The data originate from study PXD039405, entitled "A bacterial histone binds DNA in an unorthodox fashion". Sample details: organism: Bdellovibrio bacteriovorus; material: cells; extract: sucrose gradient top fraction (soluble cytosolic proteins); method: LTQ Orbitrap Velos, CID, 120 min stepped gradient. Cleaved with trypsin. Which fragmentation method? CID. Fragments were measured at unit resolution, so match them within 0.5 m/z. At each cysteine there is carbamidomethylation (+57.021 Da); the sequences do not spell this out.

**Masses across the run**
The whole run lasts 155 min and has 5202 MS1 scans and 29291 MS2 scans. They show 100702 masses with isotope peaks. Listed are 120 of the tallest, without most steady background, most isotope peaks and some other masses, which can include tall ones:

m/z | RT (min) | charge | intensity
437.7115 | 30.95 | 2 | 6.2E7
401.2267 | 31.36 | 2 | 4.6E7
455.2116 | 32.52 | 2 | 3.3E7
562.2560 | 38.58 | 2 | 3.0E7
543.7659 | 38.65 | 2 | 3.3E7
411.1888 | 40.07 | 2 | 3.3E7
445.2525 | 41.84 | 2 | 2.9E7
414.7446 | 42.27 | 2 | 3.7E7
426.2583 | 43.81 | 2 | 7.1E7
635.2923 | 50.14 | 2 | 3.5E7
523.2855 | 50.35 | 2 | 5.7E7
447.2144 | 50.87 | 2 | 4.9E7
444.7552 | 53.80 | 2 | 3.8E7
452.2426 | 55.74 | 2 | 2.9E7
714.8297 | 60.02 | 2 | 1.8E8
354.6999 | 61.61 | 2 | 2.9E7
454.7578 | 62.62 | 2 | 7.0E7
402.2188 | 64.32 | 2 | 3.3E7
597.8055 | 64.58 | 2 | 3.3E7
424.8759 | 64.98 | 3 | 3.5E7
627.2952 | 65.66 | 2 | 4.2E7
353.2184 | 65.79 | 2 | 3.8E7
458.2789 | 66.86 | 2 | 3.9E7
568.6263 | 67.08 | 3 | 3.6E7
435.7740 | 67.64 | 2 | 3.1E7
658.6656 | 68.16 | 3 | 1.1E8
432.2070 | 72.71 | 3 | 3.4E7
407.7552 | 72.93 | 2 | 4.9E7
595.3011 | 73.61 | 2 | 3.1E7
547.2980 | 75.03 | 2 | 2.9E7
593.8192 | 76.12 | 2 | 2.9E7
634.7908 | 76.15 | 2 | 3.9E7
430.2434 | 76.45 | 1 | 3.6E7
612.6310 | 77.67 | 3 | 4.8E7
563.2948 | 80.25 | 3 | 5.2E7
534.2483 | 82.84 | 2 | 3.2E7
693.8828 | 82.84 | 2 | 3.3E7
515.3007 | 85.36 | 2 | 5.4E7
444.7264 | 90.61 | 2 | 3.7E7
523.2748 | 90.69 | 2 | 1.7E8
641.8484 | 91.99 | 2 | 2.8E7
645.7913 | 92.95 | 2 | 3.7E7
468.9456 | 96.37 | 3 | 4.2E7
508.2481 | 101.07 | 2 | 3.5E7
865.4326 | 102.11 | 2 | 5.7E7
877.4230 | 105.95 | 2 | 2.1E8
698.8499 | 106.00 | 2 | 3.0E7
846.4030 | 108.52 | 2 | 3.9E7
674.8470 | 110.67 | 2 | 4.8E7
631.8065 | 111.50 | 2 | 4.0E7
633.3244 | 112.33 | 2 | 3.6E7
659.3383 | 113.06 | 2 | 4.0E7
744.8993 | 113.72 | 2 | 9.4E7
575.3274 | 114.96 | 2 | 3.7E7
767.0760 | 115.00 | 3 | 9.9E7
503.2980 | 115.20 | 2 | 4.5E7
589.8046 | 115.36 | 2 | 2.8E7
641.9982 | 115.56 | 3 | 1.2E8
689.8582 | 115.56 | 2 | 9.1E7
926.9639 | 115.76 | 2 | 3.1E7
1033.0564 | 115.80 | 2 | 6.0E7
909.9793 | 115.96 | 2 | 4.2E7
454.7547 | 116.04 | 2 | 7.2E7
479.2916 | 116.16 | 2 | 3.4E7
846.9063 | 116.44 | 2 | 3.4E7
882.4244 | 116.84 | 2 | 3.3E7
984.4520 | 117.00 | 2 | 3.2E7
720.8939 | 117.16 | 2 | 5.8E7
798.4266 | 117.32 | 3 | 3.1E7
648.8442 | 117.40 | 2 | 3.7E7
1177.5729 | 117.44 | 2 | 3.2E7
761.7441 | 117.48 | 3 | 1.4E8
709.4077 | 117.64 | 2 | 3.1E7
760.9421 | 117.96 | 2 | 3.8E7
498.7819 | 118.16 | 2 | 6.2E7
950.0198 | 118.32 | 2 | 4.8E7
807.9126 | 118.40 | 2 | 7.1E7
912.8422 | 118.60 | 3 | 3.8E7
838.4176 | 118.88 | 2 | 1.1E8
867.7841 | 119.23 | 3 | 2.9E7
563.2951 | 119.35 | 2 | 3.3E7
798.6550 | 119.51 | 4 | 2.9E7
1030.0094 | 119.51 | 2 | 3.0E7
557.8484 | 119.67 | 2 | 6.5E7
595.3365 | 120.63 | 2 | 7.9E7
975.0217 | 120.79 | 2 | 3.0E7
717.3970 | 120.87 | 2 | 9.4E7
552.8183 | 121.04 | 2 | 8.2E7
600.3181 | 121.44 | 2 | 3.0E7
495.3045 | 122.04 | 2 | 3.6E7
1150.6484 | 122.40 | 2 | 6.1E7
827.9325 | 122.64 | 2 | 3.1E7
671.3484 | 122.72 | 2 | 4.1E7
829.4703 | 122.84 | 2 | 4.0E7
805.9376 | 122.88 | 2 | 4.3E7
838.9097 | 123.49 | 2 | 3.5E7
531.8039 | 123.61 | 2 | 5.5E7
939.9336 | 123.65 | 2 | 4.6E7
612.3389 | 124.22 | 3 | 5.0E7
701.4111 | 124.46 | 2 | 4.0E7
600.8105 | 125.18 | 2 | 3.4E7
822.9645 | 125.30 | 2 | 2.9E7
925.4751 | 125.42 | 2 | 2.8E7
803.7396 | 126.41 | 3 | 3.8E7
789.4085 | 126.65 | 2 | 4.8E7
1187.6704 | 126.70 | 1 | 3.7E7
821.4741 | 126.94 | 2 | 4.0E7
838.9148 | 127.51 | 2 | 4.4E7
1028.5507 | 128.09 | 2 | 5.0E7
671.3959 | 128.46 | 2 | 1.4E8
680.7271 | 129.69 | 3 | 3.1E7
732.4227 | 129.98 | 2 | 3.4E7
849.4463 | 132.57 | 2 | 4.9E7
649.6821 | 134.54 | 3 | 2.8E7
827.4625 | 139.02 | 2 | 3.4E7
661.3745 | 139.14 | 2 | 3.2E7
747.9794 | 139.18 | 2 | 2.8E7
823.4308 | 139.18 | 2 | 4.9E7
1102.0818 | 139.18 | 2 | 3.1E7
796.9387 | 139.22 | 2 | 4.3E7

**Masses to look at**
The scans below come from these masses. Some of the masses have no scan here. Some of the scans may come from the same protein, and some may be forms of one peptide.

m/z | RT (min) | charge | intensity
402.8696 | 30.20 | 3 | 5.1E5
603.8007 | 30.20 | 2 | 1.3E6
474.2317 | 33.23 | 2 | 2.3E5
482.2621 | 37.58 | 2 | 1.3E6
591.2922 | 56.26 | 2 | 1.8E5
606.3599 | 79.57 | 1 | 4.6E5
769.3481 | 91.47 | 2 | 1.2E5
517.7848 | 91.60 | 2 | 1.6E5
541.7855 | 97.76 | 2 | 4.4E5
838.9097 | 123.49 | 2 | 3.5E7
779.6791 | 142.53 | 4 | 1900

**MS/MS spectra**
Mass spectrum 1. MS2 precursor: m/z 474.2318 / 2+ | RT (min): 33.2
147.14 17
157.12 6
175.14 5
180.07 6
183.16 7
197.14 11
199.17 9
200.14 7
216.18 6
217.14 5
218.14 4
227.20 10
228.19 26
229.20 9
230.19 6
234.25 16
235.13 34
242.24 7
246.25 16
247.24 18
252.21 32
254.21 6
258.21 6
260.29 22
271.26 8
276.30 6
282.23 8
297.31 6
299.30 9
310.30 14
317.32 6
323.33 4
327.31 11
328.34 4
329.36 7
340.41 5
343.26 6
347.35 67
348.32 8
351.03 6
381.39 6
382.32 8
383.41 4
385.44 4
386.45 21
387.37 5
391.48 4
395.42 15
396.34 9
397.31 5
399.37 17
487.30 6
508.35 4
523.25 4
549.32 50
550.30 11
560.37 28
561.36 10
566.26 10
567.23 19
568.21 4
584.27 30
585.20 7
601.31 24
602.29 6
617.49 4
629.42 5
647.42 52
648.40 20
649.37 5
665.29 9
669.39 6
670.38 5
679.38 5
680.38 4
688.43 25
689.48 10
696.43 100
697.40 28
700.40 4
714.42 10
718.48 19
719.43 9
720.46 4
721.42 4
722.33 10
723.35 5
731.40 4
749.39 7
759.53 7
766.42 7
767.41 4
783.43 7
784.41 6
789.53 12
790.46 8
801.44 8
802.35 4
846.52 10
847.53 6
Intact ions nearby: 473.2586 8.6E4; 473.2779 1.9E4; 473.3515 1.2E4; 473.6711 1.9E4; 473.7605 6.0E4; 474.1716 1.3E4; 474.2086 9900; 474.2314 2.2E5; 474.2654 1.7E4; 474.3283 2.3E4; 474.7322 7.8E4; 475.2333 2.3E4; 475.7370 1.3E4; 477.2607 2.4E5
Labelled peaks: y1 +K (147.14) | y2 +S (234.25) | y3 +I (347.35) | y5 +SD (549.32) | y6 +F (696.43) | b2 +NH (252.21) | b3 +F (399.37) | b5 +SD (601.31) | b6 +I (714.42) | b7 +S (801.44) | y2-H2O (216.18) | y6-NH3 (679.38) | b2-NH3 (235.13) | b3-NH3 (382.32) | b5-NH3 (584.27) | b7-H2O (783.43) | y5 iso1 (550.30) | b5-NH3 iso1 (585.20) | b5 iso1 (602.29) | b7 iso1 (802.35)
Sequence: NHFSDISK
Estimated probability: 0.98
Source protein: MnmC-like methyltransferase domain-containing protein (Bd1986, Q6MLM1)

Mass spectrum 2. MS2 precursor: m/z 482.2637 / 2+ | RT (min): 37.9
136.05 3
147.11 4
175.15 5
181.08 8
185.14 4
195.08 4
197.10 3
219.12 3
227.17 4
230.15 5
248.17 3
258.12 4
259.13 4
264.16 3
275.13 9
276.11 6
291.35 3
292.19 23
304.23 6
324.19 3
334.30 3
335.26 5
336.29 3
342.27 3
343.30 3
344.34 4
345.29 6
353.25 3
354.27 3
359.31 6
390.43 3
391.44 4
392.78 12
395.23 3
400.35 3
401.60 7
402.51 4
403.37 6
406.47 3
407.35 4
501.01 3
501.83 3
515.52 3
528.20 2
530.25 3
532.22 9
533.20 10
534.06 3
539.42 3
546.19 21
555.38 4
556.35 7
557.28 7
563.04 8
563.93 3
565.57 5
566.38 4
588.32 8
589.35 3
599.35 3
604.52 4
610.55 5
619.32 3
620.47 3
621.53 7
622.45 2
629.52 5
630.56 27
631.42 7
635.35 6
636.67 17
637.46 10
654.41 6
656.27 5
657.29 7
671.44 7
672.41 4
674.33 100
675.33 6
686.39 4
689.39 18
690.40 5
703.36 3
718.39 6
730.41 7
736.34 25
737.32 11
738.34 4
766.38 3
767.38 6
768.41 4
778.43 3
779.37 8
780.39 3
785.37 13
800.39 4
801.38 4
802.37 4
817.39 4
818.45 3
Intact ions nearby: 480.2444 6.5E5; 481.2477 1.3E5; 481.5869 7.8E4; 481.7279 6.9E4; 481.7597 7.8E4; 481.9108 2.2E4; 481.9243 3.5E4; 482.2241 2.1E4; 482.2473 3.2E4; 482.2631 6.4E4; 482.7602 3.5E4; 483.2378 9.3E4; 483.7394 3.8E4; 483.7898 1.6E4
Labelled peaks: nothing assigned
Sequence: unknown

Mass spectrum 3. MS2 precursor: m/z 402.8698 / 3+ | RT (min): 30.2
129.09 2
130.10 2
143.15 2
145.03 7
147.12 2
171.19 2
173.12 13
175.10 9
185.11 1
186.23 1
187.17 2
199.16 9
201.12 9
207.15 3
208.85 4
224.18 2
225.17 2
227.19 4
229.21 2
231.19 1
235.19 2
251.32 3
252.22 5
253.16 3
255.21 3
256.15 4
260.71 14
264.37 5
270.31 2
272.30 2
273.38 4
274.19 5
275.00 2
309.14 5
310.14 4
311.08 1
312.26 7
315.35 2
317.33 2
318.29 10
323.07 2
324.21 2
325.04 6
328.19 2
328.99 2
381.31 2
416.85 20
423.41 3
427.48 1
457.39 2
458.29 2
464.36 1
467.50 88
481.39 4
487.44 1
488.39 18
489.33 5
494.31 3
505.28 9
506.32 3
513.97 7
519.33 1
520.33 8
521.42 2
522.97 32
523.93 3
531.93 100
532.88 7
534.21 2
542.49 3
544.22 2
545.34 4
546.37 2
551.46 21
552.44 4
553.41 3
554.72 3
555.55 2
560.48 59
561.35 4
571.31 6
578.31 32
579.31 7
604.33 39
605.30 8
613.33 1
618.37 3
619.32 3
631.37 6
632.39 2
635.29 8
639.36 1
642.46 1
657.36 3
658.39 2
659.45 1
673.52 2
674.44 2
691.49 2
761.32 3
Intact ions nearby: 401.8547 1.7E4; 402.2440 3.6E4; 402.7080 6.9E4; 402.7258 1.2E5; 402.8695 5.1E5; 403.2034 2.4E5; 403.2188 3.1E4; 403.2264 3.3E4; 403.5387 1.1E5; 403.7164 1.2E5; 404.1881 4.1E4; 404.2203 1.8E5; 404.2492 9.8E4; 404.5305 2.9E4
Labelled peaks: y1 +K (147.12) | y4 +ELR (545.34) | y6 +SE (761.32) | y7^2 +A (416.85) | y8^2 +T (467.50) | y9^2 +E (531.93) | y10^2 +G (560.48) | b2 +SG (145.03) | b3 +E (274.19) | y10-H2O^2 (551.46) | y4 iso1 (546.37)
Sequence: SGETASEELRK
Estimated probability: 0.99
Source protein: Acetyl-coenzyme A synthetase (acsA, Q6MNF1)

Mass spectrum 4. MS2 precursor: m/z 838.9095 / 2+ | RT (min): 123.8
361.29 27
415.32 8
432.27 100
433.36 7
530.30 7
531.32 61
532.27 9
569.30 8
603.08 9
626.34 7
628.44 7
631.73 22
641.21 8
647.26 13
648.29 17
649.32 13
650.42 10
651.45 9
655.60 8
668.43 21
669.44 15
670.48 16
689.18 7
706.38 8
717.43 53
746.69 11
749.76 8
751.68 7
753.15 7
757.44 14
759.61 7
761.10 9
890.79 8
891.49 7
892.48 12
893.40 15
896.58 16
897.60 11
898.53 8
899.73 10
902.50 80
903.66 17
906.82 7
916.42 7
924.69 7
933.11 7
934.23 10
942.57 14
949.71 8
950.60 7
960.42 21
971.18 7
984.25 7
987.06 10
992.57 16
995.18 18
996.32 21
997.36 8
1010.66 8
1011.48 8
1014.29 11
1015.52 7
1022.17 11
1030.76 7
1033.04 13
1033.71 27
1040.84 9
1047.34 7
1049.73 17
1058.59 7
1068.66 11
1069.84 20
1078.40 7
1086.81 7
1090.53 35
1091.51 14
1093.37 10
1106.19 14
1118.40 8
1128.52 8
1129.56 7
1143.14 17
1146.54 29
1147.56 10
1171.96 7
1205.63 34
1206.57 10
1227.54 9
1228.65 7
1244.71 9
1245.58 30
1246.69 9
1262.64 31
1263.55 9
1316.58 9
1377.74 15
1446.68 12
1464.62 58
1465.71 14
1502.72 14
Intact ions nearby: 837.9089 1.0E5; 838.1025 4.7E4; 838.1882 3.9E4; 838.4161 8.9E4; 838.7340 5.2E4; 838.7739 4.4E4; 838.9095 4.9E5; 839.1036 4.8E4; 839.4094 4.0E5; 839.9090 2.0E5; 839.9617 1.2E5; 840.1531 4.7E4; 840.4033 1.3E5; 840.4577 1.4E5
Labelled peaks: nothing assigned
Sequence: not identified

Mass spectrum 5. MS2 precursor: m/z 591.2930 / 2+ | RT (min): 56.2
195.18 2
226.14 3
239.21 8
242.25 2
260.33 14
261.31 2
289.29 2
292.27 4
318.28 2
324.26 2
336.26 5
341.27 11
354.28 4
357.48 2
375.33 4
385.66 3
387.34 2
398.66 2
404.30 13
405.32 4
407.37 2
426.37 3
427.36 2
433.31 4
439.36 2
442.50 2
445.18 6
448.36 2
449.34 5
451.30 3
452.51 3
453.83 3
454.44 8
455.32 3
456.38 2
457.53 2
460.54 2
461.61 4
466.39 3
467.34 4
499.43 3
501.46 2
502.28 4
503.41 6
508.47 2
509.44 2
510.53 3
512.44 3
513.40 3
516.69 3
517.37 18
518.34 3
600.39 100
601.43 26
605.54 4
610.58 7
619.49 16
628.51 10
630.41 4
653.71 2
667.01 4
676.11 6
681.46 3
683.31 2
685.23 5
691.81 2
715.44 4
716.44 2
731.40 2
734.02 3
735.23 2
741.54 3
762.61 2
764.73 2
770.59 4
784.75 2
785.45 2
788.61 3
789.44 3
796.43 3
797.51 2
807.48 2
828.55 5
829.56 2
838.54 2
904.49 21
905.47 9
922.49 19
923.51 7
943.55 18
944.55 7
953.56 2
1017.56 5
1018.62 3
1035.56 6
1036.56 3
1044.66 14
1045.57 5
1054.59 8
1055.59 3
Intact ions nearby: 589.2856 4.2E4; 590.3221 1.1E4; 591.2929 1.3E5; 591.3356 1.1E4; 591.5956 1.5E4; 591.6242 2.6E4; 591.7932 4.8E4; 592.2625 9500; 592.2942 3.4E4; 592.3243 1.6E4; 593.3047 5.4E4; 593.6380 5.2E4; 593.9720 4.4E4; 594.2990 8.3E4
Labelled peaks: y2 +LK (260.33) | y3 +D (375.33) | y4 +Q (503.41) | y5 +P (600.39) | y6 +D (715.44) | y7 +L (828.55) | y8 +D (943.55) | y9 +T (1044.66) | b2 +HT (239.21) | b3 +D (354.28) | b4 +L (467.34) | b7 +DPQ (807.48) | b7^2 (404.30) | b8 +D (922.49) | b9 +L (1035.56) | y2-H2O (242.25) | b3-H2O (336.26) | b4-H2O (449.34) | b8-H2O (904.49) | b9-H2O (1017.56) | y5 iso1 (601.43) | y6 iso1 (716.44) | y7 iso1 (829.56) | b8 iso1 (923.51) | y8 iso1 (944.55) | b9 iso1 (1036.56) | y9 iso1 (1045.57)
Sequence: HTDLDPQDLK
Estimated probability: 0.99
Source protein: MnmC-like methyltransferase domain-containing protein (Bd1986, Q6MLM1)

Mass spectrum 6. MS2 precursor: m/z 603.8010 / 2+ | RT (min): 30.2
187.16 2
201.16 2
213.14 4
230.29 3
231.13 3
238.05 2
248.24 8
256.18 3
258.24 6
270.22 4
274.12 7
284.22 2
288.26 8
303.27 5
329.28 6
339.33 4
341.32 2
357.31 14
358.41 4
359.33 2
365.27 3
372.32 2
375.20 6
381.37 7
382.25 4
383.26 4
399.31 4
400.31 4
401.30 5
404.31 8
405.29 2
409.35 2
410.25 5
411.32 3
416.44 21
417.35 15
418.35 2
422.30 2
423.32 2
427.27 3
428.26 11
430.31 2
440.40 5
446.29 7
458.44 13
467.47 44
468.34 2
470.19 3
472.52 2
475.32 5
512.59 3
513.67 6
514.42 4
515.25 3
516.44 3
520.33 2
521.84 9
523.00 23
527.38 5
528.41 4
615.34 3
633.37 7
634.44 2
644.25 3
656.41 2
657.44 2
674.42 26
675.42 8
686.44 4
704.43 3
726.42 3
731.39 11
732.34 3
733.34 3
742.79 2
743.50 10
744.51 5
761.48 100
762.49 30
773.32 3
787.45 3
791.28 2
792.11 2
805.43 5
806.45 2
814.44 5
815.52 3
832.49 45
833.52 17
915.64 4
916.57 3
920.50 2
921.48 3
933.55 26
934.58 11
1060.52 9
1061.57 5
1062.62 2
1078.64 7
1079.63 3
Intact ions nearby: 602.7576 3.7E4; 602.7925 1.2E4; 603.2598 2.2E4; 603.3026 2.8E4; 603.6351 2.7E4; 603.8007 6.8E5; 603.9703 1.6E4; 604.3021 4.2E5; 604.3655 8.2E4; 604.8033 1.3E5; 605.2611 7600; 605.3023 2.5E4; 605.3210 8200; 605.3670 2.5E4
The same neutral mass as scan 3, in a different charge state and at about the same time. Recurring here: scan 3's b3, y6 and y8^2.
Labelled peaks: y2 +RK (303.27) | y3 +L (416.44) | y5 +EE (674.42) | y6 +S (761.48) | y7 +A (832.49) | y8 +T (933.55) | y8^2 (467.47) | b3 +SGE (274.12) | b4 +T (375.20) | b5 +A (446.29) | b8 +SEE (791.28) | b10 +LR (1060.52) | y3-NH3 (399.31) | y4-H2O (527.38) | y5-H2O (656.41) | y5-NH3 (657.44) | y6-H2O (743.50) | y7-H2O (814.44) | y8-H2O^2 (458.44) | y9-H2O^2 (523.00) | b3-H2O (256.18) | b4-H2O (357.31) | b5-H2O (428.26) | b7-H2O (644.25) | b8-H2O (773.32) | b4-H2O iso1 (358.41) | y5 iso1 (675.42) | y6 iso1 (762.49) | y7 iso1 (833.52) | y8 iso1 (934.58) | b10 iso1 (1061.57)
Sequence: SGETASEELRK
Estimated probability: 0.99
Source protein: Acetyl-coenzyme A synthetase (acsA, Q6MNF1)

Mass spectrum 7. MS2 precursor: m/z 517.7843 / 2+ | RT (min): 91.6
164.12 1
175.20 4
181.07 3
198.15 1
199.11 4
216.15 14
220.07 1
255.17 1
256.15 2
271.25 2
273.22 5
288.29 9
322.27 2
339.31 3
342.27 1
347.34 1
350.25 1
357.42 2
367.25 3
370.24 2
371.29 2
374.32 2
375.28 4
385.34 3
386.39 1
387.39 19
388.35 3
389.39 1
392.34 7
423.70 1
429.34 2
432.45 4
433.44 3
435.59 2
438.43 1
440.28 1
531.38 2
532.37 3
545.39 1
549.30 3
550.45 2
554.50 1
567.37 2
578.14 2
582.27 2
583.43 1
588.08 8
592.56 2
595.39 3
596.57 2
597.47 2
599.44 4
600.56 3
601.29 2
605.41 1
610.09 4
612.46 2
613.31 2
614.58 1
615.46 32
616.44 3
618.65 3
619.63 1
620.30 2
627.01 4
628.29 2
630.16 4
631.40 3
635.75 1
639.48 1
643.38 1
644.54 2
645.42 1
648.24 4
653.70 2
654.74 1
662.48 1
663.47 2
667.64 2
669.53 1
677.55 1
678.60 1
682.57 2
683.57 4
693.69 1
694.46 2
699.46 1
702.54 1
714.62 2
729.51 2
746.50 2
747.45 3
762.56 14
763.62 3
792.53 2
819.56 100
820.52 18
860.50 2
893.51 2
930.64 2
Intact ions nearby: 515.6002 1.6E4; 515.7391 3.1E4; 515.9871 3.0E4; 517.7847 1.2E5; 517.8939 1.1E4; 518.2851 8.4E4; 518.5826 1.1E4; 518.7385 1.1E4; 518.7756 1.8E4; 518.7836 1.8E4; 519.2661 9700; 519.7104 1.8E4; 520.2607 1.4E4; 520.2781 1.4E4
Labelled peaks: y1 +R (175.20) | y2 +L (288.29) | y3 +V (387.39) | y5 +EV (615.46) | y6 +F (762.56) | y7 +G (819.56) | b2 +SQ (216.15) | b3 +G (273.22) | b5 +FE (549.30) | b7 +VV (747.45) | b8 +L (860.50) | y8-NH3 (930.64) | b2-NH3 (199.11) | b5-H2O (531.38) | b5-NH3 (532.37) | y3 iso1 (388.35) | y5 iso1 (616.44) | y6 iso1 (763.62) | y7 iso1 (820.52)
Sequence: SQGFEVVLR
Estimated probability: 0.99
Source protein: MnmC-like methyltransferase domain-containing protein (Bd1986, Q6MLM1)

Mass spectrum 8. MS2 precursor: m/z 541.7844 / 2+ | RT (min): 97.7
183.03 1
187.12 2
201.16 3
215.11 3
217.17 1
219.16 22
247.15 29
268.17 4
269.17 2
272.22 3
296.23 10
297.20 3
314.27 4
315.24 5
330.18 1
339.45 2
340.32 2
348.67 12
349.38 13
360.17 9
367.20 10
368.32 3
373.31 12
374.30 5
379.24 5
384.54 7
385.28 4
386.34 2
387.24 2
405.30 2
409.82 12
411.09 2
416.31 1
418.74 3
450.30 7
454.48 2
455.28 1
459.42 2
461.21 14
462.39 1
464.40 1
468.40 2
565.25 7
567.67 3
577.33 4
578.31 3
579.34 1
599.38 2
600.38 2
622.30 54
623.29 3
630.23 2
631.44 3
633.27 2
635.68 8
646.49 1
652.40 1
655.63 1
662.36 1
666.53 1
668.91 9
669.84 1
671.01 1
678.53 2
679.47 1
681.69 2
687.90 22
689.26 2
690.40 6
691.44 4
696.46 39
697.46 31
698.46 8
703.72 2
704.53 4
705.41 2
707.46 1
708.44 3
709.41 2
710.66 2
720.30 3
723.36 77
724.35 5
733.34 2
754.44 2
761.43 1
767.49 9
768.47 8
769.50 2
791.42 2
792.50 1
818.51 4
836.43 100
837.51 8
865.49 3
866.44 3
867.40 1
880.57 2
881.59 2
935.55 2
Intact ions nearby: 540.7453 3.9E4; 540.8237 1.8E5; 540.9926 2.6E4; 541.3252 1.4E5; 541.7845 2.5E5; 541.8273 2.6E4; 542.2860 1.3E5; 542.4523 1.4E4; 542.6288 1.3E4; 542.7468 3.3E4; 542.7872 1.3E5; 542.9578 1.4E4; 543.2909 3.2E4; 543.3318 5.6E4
Labelled peaks: y3 +GFR (379.24) | y4 +A (450.30) | y5 +D (565.25) | y6 +G (622.30) | y7 +T (723.36) | y8 +I (836.43) | y8^2 (418.74) | b2 +FV (247.15) | b3 +I (360.17) | b4 +T (461.21) | b6 +GD (633.27) | y8-H2O (818.51) | y8-H2O^2 (409.82) | a2 (219.16) | b4 iso1 (462.39) | y6 iso1 (623.29) | y7 iso1 (724.35) | y8 iso1 (837.51)
Sequence: FVITGDAGFR
Estimated probability: 0.99
Source protein: Acetyl-coenzyme A synthetase (acsA, Q6MNF1)

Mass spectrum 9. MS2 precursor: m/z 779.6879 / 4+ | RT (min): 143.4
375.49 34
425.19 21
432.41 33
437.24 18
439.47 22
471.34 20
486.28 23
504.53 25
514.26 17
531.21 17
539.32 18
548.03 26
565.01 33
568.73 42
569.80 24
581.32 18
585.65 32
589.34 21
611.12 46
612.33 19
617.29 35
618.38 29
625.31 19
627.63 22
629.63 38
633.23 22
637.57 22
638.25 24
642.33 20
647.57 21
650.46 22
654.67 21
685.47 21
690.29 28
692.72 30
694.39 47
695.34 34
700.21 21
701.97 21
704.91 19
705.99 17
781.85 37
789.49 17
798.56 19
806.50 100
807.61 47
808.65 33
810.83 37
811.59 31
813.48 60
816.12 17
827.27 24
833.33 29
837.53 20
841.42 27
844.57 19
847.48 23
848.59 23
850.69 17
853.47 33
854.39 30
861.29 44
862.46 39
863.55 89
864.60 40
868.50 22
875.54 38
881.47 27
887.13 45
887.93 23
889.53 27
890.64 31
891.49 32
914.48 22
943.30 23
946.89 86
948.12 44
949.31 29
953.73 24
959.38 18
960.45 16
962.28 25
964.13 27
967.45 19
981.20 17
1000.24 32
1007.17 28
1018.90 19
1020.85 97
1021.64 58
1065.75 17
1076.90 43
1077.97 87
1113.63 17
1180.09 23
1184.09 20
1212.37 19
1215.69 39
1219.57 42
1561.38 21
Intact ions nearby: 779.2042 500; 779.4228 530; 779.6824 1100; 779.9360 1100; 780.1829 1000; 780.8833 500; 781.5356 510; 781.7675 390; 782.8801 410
Labelled peaks: nothing assigned
Sequence: unidentified

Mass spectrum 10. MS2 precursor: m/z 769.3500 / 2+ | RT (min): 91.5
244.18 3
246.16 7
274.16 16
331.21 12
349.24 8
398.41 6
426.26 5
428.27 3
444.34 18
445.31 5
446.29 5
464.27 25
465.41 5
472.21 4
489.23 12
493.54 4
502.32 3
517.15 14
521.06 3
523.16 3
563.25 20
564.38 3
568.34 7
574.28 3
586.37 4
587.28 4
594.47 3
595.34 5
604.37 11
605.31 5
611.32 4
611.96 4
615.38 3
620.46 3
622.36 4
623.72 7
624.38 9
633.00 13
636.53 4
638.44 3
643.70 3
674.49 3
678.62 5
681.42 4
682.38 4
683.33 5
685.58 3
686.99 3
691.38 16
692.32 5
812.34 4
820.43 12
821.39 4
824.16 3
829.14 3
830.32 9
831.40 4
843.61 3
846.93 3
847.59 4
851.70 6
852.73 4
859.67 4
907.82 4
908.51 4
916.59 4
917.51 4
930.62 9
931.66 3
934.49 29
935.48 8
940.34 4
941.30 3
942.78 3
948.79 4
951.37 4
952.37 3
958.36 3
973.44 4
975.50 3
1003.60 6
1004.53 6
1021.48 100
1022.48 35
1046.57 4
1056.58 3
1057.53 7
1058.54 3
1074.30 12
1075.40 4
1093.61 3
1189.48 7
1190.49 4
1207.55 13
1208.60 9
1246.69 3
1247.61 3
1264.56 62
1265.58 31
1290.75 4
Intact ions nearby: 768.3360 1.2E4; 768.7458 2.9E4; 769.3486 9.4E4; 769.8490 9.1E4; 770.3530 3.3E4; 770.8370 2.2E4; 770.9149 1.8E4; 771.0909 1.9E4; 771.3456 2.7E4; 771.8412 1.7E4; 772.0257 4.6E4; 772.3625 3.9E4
Labelled peaks: y3 +TTK (349.24) | y4 +D (464.27) | y5 +V (563.25) | y6 +Q (691.38) | y7 +E (820.43) | y8 +N (934.49) | y9 +S (1021.48) | y10 +W (1207.55) | y11 +G (1264.56) | y11^2 (633.00) | b2 +SW (274.16) | b3 +G (331.21) | b4 +W (517.15) | b5 +S (604.37) | b8 +NEQ (975.50) | b10 +VD (1189.48) | y11-H2O (1246.69) | b7-NH3 (830.32) | b8-NH3 (958.36) | b9-NH3 (1057.53) | a2 (246.16) | a4 (489.23) | y4 iso1 (465.41) | y5 iso1 (564.38) | b5 iso1 (605.31) | y6 iso1 (692.32) | y7 iso1 (821.39) | b7-NH3 iso1 (831.40) | y8 iso1 (935.48) | y9 iso1 (1022.48) | b9-NH3 iso1 (1058.54) | y10 iso1 (1208.60) | y11 iso1 (1265.58)
Sequence: SWGWSNEQVDTTK
Estimated probability: 0.99
Source protein: Solute-binding protein family 3/N-terminal domain-containing protein (Bd0257, Q6MR42)

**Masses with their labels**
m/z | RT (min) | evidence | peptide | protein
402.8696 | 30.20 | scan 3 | SGETASEELRK | acsA
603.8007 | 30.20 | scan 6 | SGETASEELRK | acsA
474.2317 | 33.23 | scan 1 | NHFSDISK | MnmC-like methyltransferase domain-containing protein (Q6MLM1)
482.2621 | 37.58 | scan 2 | unassigned | -
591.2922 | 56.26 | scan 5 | HTDLDPQDLK | MnmC-like methyltransferase domain-containing protein (Q6MLM1)
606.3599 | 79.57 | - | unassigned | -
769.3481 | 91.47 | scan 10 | SWGWSNEQVDTTK | Solute-binding protein family 3/N-terminal domain-containing protein (Q6MR42)
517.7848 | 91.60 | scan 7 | SQGFEVVLR | MnmC-like methyltransferase domain-containing protein (Q6MLM1)
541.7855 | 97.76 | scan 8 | FVITGDAGFR | acsA
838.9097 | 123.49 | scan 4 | unassigned | -
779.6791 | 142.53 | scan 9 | unassigned | -

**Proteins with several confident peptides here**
- Scans 1, 5 and 7: 3 peptides of MnmC-like methyltransferase domain-containing protein (Bd1986, Q6MLM1). These scans cover residues 140-149, 154-161 and 227-235 of its 251 residues.
- Scans 3, 6 and 8: 2 peptides of Acetyl-coenzyme A synthetase (acsA, Q6MNF1). These scans cover residues 181-190 and 564-574 of its 645 residues.